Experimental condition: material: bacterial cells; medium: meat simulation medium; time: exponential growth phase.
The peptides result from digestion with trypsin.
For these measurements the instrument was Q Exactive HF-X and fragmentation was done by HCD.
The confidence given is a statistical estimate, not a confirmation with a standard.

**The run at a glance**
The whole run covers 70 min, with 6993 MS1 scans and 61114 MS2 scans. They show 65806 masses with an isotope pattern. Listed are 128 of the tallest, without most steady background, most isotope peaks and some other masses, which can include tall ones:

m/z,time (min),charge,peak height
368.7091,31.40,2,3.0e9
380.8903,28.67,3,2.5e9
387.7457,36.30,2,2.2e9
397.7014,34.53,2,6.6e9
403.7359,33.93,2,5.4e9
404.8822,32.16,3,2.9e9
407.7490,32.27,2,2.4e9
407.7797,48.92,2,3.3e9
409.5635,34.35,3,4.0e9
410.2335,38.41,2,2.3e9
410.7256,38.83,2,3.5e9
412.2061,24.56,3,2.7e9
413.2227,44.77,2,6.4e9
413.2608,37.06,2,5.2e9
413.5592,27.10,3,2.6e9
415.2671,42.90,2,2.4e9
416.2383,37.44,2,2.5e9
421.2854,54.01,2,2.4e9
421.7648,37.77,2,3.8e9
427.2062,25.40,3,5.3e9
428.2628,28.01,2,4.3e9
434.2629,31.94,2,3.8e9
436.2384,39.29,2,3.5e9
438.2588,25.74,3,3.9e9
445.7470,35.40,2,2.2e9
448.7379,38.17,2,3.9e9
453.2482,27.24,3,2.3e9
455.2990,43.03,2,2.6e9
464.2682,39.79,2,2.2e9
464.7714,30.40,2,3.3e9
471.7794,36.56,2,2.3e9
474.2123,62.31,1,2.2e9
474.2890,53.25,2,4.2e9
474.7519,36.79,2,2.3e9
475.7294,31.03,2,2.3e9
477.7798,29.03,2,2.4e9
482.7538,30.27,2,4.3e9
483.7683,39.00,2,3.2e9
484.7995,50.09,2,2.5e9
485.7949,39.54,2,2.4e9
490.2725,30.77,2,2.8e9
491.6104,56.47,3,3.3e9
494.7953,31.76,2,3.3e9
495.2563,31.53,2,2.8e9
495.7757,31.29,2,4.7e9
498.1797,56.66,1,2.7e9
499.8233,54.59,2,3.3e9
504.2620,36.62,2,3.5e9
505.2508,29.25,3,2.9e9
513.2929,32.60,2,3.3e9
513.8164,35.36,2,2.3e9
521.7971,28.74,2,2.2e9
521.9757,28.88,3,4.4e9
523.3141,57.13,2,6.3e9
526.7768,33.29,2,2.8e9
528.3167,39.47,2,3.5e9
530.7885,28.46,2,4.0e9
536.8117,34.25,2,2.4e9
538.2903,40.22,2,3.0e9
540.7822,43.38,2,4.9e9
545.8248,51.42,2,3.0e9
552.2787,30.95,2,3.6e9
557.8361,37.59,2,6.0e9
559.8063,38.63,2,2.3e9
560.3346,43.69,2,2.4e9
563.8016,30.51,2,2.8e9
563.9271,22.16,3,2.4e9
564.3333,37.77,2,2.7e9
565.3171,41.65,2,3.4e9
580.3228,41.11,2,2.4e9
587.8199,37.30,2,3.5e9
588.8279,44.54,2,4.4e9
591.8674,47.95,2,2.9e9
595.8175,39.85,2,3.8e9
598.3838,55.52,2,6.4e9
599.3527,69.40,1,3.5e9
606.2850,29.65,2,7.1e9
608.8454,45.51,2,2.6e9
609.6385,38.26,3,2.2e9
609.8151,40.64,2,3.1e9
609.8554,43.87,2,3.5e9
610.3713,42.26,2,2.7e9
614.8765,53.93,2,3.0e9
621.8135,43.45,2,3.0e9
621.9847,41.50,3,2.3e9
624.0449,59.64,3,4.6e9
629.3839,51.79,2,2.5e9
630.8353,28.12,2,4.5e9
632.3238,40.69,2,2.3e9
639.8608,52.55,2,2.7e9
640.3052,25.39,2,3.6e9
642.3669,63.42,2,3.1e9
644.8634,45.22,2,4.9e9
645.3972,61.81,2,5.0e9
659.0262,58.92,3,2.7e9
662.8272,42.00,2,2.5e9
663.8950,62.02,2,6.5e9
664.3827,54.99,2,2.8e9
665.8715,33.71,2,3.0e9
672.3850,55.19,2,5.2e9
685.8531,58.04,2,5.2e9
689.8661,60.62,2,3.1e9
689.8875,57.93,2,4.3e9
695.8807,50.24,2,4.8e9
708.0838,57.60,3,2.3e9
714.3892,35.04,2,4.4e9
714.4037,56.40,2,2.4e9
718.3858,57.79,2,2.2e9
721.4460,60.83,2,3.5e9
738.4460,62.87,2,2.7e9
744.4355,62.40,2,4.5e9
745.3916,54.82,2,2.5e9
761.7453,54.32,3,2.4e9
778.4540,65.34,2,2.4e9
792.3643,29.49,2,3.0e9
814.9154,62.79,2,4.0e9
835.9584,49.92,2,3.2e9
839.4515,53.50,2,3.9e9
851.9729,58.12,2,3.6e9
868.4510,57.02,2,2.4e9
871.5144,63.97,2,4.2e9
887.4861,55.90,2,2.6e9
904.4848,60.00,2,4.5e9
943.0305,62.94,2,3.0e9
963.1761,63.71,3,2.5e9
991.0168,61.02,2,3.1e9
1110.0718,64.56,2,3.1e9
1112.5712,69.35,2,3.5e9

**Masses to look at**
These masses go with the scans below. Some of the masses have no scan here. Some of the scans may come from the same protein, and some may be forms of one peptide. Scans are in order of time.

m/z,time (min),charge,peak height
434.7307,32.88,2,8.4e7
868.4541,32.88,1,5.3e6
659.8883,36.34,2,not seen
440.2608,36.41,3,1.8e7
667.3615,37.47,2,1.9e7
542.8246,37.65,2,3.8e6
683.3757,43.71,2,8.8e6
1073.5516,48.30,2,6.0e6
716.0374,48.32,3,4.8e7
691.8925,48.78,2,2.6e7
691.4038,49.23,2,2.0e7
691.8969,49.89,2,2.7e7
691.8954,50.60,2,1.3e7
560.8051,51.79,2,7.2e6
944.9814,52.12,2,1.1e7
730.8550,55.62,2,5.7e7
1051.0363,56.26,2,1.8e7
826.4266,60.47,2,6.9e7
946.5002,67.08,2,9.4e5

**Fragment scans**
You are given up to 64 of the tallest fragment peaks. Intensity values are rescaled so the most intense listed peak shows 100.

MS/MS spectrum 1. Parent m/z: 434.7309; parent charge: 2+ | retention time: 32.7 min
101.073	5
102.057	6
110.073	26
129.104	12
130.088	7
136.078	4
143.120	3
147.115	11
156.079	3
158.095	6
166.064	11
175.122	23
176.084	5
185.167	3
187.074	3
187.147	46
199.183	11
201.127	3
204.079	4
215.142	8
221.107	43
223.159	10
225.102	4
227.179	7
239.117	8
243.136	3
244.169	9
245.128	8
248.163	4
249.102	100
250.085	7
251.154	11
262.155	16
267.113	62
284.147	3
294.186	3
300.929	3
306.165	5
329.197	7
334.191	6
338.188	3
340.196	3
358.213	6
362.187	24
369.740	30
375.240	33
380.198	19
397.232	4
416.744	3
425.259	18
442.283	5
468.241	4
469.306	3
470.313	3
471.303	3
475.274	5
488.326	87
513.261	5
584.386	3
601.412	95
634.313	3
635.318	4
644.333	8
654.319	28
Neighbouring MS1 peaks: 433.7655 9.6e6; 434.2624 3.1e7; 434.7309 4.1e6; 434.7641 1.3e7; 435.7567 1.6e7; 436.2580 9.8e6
Possible identities:
#1 TLGESSFK 90%
Marked peaks: 147.115 = y1, 294.186 = y2, 654.319 = y6, 215.142 = b2, 129.104 = y1-H2O, 130.088 = y1-NH3, 187.147 = a2, 244.169 = a3, 102.057 = immonium E
Probably co-isolated: EHILLSR (2+), giving 175.122 = y1, 262.155 = y2, 267.113 = b2, 375.240 = y3, 380.198 = b3, 488.326 = y4, 601.412 = y5

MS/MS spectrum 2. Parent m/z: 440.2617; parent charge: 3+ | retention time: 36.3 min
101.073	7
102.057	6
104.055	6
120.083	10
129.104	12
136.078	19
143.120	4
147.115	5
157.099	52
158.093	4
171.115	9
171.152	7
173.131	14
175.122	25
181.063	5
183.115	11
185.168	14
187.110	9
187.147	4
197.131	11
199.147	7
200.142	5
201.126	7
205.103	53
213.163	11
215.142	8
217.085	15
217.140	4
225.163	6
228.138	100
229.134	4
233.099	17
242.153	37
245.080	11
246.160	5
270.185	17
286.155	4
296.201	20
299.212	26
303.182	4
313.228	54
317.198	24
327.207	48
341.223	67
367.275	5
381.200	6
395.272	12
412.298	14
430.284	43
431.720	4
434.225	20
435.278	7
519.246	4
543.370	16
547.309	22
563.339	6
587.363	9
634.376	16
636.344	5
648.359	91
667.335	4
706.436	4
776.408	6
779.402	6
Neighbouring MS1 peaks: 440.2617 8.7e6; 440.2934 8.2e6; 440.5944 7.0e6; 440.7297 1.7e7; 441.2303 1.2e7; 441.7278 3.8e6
Possible identities:
#1 LKNQEYILAAR 90%
Marked peaks: 175.122 = y1, 246.160 = y2, 317.198 = y3, 430.284 = y4, 543.370 = y5, 706.436 = y6, 776.408 = b6, 158.093 = y1-NH3, 229.134 = y2-NH3, 225.163 = b2-NH3, 101.073 = immonium Q, 102.057 = immonium E, 136.078 = immonium Y
Probably co-isolated: TMTLMQR (2+), giving 233.099 = b2, 303.182 = y2, 434.225 = y3, 547.309 = y4, 648.359 = y5, 779.402 = y6

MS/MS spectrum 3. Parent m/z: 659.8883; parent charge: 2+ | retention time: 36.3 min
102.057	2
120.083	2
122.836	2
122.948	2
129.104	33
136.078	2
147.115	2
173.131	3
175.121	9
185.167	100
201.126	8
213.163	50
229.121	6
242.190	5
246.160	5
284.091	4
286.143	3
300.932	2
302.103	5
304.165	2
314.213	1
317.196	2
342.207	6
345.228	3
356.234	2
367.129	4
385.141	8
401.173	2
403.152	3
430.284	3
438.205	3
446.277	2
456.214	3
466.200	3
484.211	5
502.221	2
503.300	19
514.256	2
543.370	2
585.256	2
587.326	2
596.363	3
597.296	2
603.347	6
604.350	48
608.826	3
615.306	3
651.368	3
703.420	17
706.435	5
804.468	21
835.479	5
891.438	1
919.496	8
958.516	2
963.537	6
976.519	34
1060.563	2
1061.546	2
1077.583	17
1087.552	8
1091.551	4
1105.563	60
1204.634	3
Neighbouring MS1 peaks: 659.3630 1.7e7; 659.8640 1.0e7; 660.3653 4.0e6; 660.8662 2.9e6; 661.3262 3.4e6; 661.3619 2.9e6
Same neutral mass as scan 2, in a different charge state and at about the same time. Recurring here: that scan's y1, y2, y3, y4, y5 and y6.
Possible identities:
#1 LKNQEYILAAR 90%
Marked peaks: 175.121 = y1, 246.160 = y2, 317.196 = y3, 430.284 = y4, 543.370 = y5, 706.435 = y6, 835.479 = y7, 963.537 = y8, 1077.583 = y9, 603.347 = y10++, 242.190 = b2, 356.234 = b3, 1060.563 = y9-NH3, 651.368 = p-NH3++, 102.057 = immonium E, 136.078 = immonium Y
Probably co-isolated: LVEGDTVTGTVAR (2+), giving 213.163 = b2, 342.207 = b3, 345.228 = y3, 446.277 = y4, 503.300 = y5, 514.256 = b5, 604.350 = y6, 615.306 = b6, 703.420 = y7, 804.468 = y8, 919.496 = y9, 976.519 = y10, 1105.563 = y11, 1204.634 = y12

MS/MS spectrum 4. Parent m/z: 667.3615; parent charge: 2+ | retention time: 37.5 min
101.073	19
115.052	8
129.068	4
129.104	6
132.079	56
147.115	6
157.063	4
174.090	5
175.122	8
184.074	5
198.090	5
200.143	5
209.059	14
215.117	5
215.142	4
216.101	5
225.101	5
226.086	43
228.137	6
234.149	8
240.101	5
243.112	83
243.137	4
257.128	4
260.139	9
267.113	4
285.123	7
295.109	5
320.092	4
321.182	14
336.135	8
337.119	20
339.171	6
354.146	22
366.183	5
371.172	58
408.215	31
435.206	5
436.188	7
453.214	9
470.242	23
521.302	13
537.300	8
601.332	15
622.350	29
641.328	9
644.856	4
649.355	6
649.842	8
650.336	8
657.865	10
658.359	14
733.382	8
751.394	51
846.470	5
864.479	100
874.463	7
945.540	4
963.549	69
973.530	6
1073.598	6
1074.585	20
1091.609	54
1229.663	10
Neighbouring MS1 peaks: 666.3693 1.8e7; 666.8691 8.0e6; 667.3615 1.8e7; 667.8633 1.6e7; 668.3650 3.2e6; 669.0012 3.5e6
Possible identities:
#1 NQVAGTIVETSSK 50%
#2 NQVAGITVETSSK 40%
#3 NQVGATIVETSSK 5%
The peaks leave doubt about the order of one residue pair.
Marked peaks (top candidate): 147.115 = y1, 234.149 = y2, 321.182 = y3, 864.479 = y8, 1091.609 = y11, 243.112 = b2, 470.242 = b5, 129.104 = y1-H2O, 846.470 = y8-H2O, 1073.598 = y11-H2O, 1074.585 = y11-NH3, 537.300 = y11-H2O++, 601.332 = y12-H2O++, 225.101 = b2-H2O, 226.086 = b2-NH3, 453.214 = b5-NH3, 215.117 = a2, 658.359 = p-H2O++, 129.068 = AG internal, 200.143 = QV-CO internal, 215.142 = TI internal, 228.137 = QV internal, 101.073 = immonium Q

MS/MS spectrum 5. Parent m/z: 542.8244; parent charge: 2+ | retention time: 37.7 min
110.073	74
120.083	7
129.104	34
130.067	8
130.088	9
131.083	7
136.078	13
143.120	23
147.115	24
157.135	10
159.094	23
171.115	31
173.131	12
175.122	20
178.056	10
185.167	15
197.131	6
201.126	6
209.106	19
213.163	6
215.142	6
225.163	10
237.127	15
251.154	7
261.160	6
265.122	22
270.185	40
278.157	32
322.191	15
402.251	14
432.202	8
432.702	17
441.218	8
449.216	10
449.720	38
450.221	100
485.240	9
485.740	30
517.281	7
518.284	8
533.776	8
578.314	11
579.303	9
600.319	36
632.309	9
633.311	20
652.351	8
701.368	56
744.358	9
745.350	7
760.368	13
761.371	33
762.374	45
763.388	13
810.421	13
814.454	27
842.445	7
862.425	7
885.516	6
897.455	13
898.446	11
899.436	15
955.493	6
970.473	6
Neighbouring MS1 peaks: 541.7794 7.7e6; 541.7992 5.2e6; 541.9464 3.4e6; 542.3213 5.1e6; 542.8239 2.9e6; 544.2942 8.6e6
Possible identities:
#1 GLVITGPNAGGK isolated at M+1 99%
Marked peaks: 147.115 = y1, 261.160 = y3, 600.319 = y7, 701.368 = y8, 814.454 = y9, 171.115 = b2, 270.185 = b3, 129.104 = y1-H2O, 130.088 = y1-NH3, 143.120 = a2

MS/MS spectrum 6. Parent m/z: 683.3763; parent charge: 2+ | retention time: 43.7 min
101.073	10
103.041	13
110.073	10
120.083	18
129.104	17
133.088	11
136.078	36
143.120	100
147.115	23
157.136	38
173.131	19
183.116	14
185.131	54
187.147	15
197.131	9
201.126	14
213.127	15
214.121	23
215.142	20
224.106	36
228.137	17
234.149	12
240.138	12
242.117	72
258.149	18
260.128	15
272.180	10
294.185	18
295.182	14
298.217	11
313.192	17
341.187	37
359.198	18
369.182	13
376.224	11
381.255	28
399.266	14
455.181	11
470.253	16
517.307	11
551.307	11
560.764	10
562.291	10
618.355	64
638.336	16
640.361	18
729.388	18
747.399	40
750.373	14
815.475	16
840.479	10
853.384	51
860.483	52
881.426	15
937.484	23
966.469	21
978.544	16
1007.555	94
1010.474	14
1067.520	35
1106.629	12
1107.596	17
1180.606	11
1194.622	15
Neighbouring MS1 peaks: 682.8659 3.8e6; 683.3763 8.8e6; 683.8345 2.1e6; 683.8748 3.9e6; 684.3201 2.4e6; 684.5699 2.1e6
Possible identities:
#1 GTTVFIEPTSVSK 99%
Marked peaks: 147.115 = y1, 234.149 = y2, 618.355 = y6, 747.399 = y7, 860.483 = y8, 1007.555 = y9, 1106.629 = y10, 260.128 = b3, 359.198 = b4, 129.104 = y1-H2O, 729.388 = y7-H2O, 242.117 = b3-H2O, 341.187 = b4-H2O, 120.083 = immonium F

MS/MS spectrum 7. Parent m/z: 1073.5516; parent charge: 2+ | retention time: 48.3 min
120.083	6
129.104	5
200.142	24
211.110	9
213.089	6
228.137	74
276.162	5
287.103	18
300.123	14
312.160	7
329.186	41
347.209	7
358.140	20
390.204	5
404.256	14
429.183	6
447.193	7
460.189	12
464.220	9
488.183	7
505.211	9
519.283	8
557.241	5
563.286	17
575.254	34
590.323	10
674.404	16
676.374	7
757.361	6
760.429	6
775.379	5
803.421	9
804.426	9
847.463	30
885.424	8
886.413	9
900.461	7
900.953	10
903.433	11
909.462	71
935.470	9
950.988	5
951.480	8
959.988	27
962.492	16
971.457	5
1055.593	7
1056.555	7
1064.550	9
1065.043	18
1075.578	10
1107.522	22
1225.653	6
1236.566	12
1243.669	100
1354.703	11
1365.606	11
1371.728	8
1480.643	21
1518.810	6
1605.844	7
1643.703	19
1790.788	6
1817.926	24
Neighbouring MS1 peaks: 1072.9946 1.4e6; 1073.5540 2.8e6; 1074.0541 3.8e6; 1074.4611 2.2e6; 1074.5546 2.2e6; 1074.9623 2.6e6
Possible identities:
#1 NLTPDSFQPALDSGLADKEK 99%
Marked peaks: 276.162 = y2, 404.256 = y3, 519.283 = y4, 590.323 = y5, 760.429 = y7, 847.463 = y8, 962.492 = y9, 1075.578 = y10, 1243.669 = y12, 1371.728 = y13, 1518.810 = y14, 1605.844 = y15, 803.421 = y15++, 1817.926 = y17, 909.462 = y17++, 959.988 = y18++, 228.137 = b2, 329.186 = b3, 775.379 = b7, 903.433 = b8, 129.104 = y1-H2O, 1225.653 = y12-H2O, 1354.703 = y13-NH3, 900.461 = y17-H2O++, 900.953 = y17-NH3++, 950.988 = y18-H2O++, 951.480 = y18-NH3++, 211.110 = b2-NH3, 312.160 = b3-NH3, 757.361 = b7-H2O, 885.424 = b8-H2O, 886.413 = b8-NH3, 200.142 = a2, 1064.550 = p-H2O++, 1065.043 = p-NH3++, 213.089 = PD internal, 300.123 = PDS internal, 447.193 = PDSF internal, 575.254 = PDSFQ internal, 120.083 = immonium F

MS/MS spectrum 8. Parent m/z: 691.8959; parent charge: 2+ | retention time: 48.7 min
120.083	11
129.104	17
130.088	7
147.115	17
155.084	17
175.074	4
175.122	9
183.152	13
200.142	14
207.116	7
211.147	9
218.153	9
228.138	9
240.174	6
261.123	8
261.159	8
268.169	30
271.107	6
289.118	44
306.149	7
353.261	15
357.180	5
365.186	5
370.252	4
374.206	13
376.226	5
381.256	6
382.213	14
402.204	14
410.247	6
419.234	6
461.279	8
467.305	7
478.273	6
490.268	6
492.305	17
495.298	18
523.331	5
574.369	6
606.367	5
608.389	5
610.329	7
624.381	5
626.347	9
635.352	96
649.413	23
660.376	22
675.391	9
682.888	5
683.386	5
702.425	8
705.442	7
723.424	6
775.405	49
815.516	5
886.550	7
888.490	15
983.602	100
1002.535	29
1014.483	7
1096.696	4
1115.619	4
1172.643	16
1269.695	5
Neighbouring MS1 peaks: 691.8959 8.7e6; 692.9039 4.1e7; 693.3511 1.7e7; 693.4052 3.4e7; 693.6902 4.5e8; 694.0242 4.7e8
Possible identities:
#1 IPGININ[Deamidated]GLNGTAK 99%
Marked peaks: 147.115 = y1, 218.153 = y2, 376.226 = y4, 490.268 = y5, 660.376 = y7, 775.405 = y8, 888.490 = y9, 1002.535 = y10, 1115.619 = y11, 1172.643 = y12, 1269.695 = y13, 635.352 = y13++, 211.147 = b2, 268.169 = b3, 381.256 = b4, 495.298 = b5, 608.389 = b6, 129.104 = y1-H2O, 130.088 = y1-NH3, 200.142 = y2-H2O, 626.347 = y13-H2O++, 478.273 = b5-NH3, 183.152 = a2, 240.174 = a3, 353.261 = a4, 467.305 = a5, 682.888 = p-H2O++, 683.386 = p-NH3++, 155.084 = PG internal, 228.138 = IN internal, 382.213 = PGIN internal, 610.329 = PGININ[Deamidated] internal

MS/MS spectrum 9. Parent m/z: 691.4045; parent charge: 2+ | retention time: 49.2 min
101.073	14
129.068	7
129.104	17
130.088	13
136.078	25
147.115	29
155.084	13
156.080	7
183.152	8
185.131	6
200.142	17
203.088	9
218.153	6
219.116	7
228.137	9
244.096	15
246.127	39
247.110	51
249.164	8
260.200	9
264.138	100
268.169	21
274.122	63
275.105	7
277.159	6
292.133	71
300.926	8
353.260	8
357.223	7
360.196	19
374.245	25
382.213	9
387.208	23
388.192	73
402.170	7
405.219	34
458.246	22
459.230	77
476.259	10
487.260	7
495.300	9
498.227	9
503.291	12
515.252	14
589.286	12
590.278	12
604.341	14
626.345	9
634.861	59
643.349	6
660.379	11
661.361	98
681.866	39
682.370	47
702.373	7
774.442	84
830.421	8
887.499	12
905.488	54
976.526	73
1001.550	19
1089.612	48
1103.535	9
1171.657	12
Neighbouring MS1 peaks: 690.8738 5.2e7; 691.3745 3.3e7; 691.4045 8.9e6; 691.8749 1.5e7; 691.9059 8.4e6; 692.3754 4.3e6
Against scan 8, the neutral mass is about 0.98 Da lighter. The peaks in common include scan 8's b3, b5, y1, y2 and y7. Moved by the same mass, divided by the ion's charge: scan 8's y9 to 887.499, y10 to 1001.550, y12 to 1171.657, y13++ to 634.861.
Possible identities:
#1 IPGININGLNGTAK 90%
Marked peaks: 147.115 = y1, 218.153 = y2, 660.379 = y7, 887.499 = y9, 1001.550 = y10, 1171.657 = y12, 634.861 = y13++, 268.169 = b3, 495.300 = b5, 129.104 = y1-H2O, 130.088 = y1-NH3, 200.142 = y2-H2O, 643.349 = y7-NH3, 626.345 = y13-NH3++, 183.152 = a2
Probably co-isolated: QYIAMLGTENIK (2+), giving 260.200 = y2, 292.133 = b2, 374.245 = y3, 405.219 = b3, 476.259 = b4, 503.291 = y4, 604.341 = y5, 661.361 = y6, 774.442 = y7, 905.488 = y8, 976.526 = y9, 1089.612 = y10

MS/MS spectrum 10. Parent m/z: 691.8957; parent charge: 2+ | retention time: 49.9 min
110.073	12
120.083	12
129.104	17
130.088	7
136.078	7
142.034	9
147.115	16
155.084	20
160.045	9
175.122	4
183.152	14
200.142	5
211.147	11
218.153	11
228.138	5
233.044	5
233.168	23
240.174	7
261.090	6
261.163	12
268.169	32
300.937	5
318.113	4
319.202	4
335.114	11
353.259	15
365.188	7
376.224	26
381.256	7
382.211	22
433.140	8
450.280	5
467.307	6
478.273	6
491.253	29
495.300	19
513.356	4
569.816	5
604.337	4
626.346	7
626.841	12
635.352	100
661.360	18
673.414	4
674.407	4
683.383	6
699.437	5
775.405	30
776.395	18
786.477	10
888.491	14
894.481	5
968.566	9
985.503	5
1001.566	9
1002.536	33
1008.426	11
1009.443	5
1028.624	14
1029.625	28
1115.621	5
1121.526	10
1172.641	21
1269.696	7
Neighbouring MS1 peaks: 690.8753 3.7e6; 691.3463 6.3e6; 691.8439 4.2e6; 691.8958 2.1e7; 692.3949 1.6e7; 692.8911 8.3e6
Same precursor as scan 8. A modification may sit on another residue here, which would move the fragments between the two sites. Shared peaks include scan 8's y4, y8, y9, y10, y11, y12, y13 and y13++.
Possible identities:
#1 IPGININGLN[Deamidated]GTAK 99%
Marked peaks: 147.115 = y1, 218.153 = y2, 319.202 = y3, 376.224 = y4, 491.253 = y5, 604.337 = y6, 661.360 = y7, 775.405 = y8, 888.491 = y9, 1002.536 = y10, 1115.621 = y11, 1172.641 = y12, 1269.696 = y13, 635.352 = y13++, 211.147 = b2, 268.169 = b3, 381.256 = b4, 495.300 = b5, 129.104 = y1-H2O, 130.088 = y1-NH3, 200.142 = y2-H2O, 985.503 = y10-NH3, 626.346 = y13-H2O++, 626.841 = y13-NH3++, 478.273 = b5-NH3, 183.152 = a2, 240.174 = a3, 353.259 = a4, 467.307 = a5, 683.383 = p-NH3++, 155.084 = PG internal, 228.138 = IN internal, 382.211 = PGIN internal

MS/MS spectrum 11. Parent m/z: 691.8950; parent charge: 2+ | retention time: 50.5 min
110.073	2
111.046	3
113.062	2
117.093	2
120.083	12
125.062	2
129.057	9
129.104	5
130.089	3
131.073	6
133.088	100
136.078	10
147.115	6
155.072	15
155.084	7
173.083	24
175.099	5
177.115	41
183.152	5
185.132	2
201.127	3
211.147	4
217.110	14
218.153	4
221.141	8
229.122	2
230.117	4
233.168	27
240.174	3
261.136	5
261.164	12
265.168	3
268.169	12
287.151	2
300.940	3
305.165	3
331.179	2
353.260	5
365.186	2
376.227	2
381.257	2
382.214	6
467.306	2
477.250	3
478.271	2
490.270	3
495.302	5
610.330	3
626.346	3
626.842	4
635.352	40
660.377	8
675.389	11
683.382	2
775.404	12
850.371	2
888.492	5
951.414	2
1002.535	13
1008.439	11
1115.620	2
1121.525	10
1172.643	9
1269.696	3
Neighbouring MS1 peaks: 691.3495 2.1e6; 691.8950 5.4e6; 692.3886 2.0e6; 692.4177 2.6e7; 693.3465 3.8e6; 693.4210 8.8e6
The same precursor as scan 10. A modification may sit on another residue here, which would move the fragments between the two sites. Recurring here: that scan's y4, y8, y9, y10, y11, y12, y13 and y13++.
Possible identities:
#1 IPGININ[Deamidated]GLNGTAK 99%
Marked peaks: 147.115 = y1, 218.153 = y2, 376.227 = y4, 490.270 = y5, 660.377 = y7, 775.404 = y8, 888.492 = y9, 1002.535 = y10, 1115.620 = y11, 1172.643 = y12, 1269.696 = y13, 635.352 = y13++, 211.147 = b2, 268.169 = b3, 381.257 = b4, 495.302 = b5, 129.104 = y1-H2O, 130.089 = y1-NH3, 201.127 = y2-NH3, 626.346 = y13-H2O++, 626.842 = y13-NH3++, 478.271 = b5-NH3, 183.152 = a2, 240.174 = a3, 353.260 = a4, 467.306 = a5, 683.382 = p-NH3++, 230.117 = GTA internal, 382.214 = PGIN internal, 610.330 = PGININ[Deamidated] internal

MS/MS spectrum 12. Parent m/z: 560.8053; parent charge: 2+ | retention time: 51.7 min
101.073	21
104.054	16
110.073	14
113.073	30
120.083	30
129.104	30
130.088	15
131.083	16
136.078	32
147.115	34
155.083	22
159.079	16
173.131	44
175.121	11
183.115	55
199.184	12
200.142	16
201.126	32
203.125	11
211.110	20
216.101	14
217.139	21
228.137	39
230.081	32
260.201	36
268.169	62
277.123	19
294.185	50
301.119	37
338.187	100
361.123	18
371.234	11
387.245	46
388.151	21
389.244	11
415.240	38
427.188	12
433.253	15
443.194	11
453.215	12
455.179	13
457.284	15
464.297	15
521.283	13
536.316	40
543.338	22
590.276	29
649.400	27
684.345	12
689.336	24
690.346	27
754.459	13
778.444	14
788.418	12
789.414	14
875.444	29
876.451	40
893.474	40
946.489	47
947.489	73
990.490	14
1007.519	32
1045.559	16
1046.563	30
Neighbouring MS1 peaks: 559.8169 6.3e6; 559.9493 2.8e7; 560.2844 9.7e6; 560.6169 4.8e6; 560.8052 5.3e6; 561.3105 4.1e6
Possible identities:
#1 LNDEIFELK 99%
Marked peaks: 147.115 = y1, 260.201 = y2, 389.244 = y3, 536.316 = y4, 649.400 = y5, 778.444 = y6, 893.474 = y7, 1007.519 = y8, 228.137 = b2, 129.104 = y1-H2O, 130.088 = y1-NH3, 371.234 = y3-H2O, 876.451 = y7-NH3, 990.490 = y8-NH3, 211.110 = b2-NH3, 455.179 = b4-NH3, 200.142 = a2, 120.083 = immonium F
Probably co-isolated: ISANDMVASVVHDYR (3+), giving 175.121 = y1, 201.126 = b2, 338.187 = y2, 453.215 = y3, 590.276 = y4, 788.418 = y6, 875.444 = y7, 946.489 = y8, 1045.559 = y9

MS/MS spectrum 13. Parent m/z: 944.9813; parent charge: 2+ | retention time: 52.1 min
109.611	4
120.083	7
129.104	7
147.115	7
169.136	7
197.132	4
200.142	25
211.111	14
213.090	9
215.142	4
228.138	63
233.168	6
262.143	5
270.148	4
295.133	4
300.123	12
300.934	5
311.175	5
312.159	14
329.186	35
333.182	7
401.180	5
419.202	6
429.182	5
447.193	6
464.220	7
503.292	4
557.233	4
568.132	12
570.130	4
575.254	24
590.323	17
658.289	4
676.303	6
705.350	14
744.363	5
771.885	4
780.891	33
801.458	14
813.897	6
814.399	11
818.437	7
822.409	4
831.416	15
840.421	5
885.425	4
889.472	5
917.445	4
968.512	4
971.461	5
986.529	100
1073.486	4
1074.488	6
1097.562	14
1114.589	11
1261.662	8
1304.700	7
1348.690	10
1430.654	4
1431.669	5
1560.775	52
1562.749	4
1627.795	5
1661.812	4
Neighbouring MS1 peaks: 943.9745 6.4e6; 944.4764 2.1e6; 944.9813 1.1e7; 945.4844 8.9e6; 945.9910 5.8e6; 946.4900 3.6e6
Compared with scan 7, this peptide measures about 257.14 Da lighter. The peaks in common include scan 7's b2 and b3. Shifted by that mass: scan 7's y3 to 147.115 (y1 here), y4 to 262.143 (y2 here), y5 to 333.182 (y3 here), y7 to 503.292 (y5 here), y8 to 590.323 (y6 here).
Possible identities:
#1 NLTPDSFQPALDSGLADK 99%
Marked peaks: 147.115 = y1, 262.143 = y2, 333.182 = y3, 503.292 = y5, 590.323 = y6, 705.350 = y7, 818.437 = y8, 889.472 = y9, 986.529 = y10, 1114.589 = y11, 1261.662 = y12, 1348.690 = y13, 1560.775 = y15, 780.891 = y15++, 1661.812 = y16, 831.416 = y16++, 228.138 = b2, 329.186 = b3, 129.104 = y1-H2O, 968.512 = y10-H2O, 1097.562 = y11-NH3, 771.885 = y15-H2O++, 822.409 = y16-H2O++, 211.111 = b2-NH3, 311.175 = b3-H2O, 312.159 = b3-NH3, 885.425 = b8-H2O, 200.142 = a2, 197.132 = LT-H2O internal, 213.090 = PD internal, 215.142 = LT internal, 300.123 = PDS internal, 447.193 = PDSF internal, 575.254 = PDSFQ internal, 120.083 = immonium F

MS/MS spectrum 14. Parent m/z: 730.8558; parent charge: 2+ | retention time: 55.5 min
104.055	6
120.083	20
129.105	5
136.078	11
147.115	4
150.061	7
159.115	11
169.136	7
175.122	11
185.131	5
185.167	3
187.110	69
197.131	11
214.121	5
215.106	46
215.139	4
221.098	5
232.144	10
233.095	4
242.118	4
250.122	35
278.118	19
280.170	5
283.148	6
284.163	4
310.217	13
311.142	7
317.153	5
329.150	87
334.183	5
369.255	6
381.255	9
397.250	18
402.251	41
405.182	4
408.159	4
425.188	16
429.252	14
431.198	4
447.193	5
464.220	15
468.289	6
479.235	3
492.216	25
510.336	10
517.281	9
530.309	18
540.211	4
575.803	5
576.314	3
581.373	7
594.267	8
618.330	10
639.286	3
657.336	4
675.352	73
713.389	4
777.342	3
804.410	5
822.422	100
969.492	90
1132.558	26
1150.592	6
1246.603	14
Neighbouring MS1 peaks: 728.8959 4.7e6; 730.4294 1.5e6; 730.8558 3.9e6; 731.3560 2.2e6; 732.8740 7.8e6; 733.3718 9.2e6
Possible identities:
#1 DVNYFFGTDGLGR 99%
Marked peaks: 175.122 = y1, 232.144 = y2, 402.251 = y4, 517.281 = y5, 618.330 = y6, 675.352 = y7, 822.422 = y8, 969.492 = y9, 1132.558 = y10, 1246.603 = y11, 215.106 = b2, 329.150 = b3, 492.216 = b4, 639.286 = b5, 657.336 = y7-H2O, 804.410 = y8-H2O, 311.142 = b3-H2O, 187.110 = a2, 464.220 = a4, 214.121 = VN internal, 250.122 = NY-CO internal, 278.118 = NY internal, 425.188 = NYF internal, 120.083 = immonium F, 136.078 = immonium Y

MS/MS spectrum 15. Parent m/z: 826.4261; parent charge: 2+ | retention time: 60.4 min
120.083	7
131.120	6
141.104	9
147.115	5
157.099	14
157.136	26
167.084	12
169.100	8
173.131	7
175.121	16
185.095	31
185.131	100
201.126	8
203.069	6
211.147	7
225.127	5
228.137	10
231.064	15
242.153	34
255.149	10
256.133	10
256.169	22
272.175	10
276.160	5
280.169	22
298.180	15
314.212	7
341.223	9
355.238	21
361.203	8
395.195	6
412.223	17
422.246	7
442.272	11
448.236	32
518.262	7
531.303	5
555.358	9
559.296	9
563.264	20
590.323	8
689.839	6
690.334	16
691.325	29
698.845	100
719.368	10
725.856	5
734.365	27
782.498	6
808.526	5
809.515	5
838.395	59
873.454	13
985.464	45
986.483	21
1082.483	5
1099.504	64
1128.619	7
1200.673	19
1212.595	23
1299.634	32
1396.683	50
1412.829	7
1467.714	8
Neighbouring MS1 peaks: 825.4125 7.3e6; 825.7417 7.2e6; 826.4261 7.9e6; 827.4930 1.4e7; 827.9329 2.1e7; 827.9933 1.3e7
Possible identities:
#1 IAAPSLNFFQDSWR 99%
Marked peaks: 175.121 = y1, 361.203 = y2, 448.236 = y3, 563.264 = y4, 691.325 = y5, 838.395 = y6, 985.464 = y7, 1099.504 = y8, 1212.595 = y9, 1299.634 = y10, 1396.683 = y11, 698.845 = y11++, 1467.714 = y12, 734.365 = y12++, 185.131 = b2, 256.169 = b3, 1082.483 = y8-NH3, 689.839 = y11-H2O++, 690.334 = y11-NH3++, 725.856 = y12-NH3++, 422.246 = b5-H2O, 157.136 = a2, 141.104 = AP-CO internal, 157.099 = PS-CO internal, 167.084 = PS-H2O internal, 169.100 = AP internal, 173.131 = SL-CO internal, 185.095 = PS internal, 201.126 = SL internal, 203.069 = DS internal, 228.137 = LN internal, 256.133 = APS internal, 280.169 = PSL-H2O internal, 298.180 = PSL internal, 412.223 = PSLN internal, 559.296 = PSLNF internal, 120.083 = immonium F

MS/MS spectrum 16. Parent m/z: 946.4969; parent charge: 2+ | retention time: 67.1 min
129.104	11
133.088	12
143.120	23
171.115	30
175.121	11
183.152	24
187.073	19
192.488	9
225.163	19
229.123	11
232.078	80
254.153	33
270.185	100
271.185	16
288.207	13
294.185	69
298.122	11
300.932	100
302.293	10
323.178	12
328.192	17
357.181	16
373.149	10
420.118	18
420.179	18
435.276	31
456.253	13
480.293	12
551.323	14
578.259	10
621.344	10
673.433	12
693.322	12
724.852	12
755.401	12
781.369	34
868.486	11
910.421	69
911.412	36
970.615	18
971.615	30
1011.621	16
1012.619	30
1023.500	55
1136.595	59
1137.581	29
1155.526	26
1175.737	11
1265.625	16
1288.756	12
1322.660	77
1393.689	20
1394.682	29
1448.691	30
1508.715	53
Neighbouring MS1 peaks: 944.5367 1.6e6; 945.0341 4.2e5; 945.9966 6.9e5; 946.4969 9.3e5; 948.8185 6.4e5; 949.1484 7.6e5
Possible identities:
#1 GLVLDAGELIEC[Carbamidomethyl]ADFLR isolated at M+1 99%
Marked peaks: 175.121 = y1, 288.207 = y2, 435.276 = y3, 621.344 = y5, 781.369 = y6, 910.421 = y7, 1023.500 = y8, 1136.595 = y9, 1265.625 = y10, 1322.660 = y11, 1393.689 = y12, 1508.715 = y13, 171.115 = b2, 270.185 = b3, 755.401 = b8, 868.486 = b9, 480.293 = b5-H2O, 551.323 = b6-H2O, 143.120 = a2, 187.073 = DA internal, 232.078 = C[Carbamidomethyl]A internal, 328.192 = VLD internal, 357.181 = LDAG internal, 1394.682 = y12 iso1

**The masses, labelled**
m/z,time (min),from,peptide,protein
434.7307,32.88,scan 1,TLGESSFK,ABC transporter permease (A0A2R7ZZB8)
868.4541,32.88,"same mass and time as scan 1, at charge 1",TLGESSFK,ABC transporter permease (A0A2R7ZZB8)
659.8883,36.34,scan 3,LKNQEYILAAR,ABC transporter permease (A0A2R7ZZB8)
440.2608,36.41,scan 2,LKNQEYILAAR,ABC transporter permease (A0A2R7ZZB8)
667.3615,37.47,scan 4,NQVAGTIVETSSK (uncertain),"Mannonate oxidoreductase (A0A7Z8G584), if the peptide is right"
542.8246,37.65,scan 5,GLVITGPNAGGK isolated at M+1,Mannonate oxidoreductase (A0A7Z8G584)
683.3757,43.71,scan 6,GTTVFIEPTSVSK,Mannonate oxidoreductase (A0A7Z8G584)
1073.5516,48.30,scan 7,NLTPDSFQPALDSGLADKEK,ABC transporter permease (A0A2R7ZZB8)
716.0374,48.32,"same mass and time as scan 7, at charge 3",NLTPDSFQPALDSGLADKEK,ABC transporter permease (A0A2R7ZZB8)
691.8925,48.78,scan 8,IPGININ[Deamidated]GLNGTAK,ABC transporter permease (A0A2R7ZZB8)
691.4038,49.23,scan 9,IPGININGLNGTAK,ABC transporter permease (A0A2R7ZZB8)
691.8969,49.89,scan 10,IPGININGLN[Deamidated]GTAK,ABC transporter permease (A0A2R7ZZB8)
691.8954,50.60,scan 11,IPGININ[Deamidated]GLNGTAK,ABC transporter permease (A0A2R7ZZB8)
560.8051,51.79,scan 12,LNDEIFELK,Mannonate oxidoreductase (A0A7Z8G584)
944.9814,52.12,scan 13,NLTPDSFQPALDSGLADK,ABC transporter permease (A0A2R7ZZB8)
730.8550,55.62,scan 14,DVNYFFGTDGLGR,ABC transporter permease (A0A2R7ZZB8)
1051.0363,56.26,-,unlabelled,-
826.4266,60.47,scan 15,IAAPSLNFFQDSWR,ABC transporter permease (A0A2R7ZZB8)
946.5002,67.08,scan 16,GLVLDAGELIEC[Carbamidomethyl]ADFLR isolated at M+1,Mannonate oxidoreductase (A0A7Z8G584)

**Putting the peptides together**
- Scans 1, 2, 3, 7, 8, 9, 10, 11, 13, 14 and 15: 7 peptides of ABC transporter permease (CKN69_08170, A0A2R7ZZB8). These scans cover residues 14-47, 94-107, 124-136 and 235-253 of its 348 residues.
- Scans 5, 6, 12 and 16: 4 peptides of Mannonate oxidoreductase (CKN69_07885, A0A7Z8G584). These scans cover residues 81-97, 216-237 and 325-336 of its 633 residues. Scan 4 may belong here too.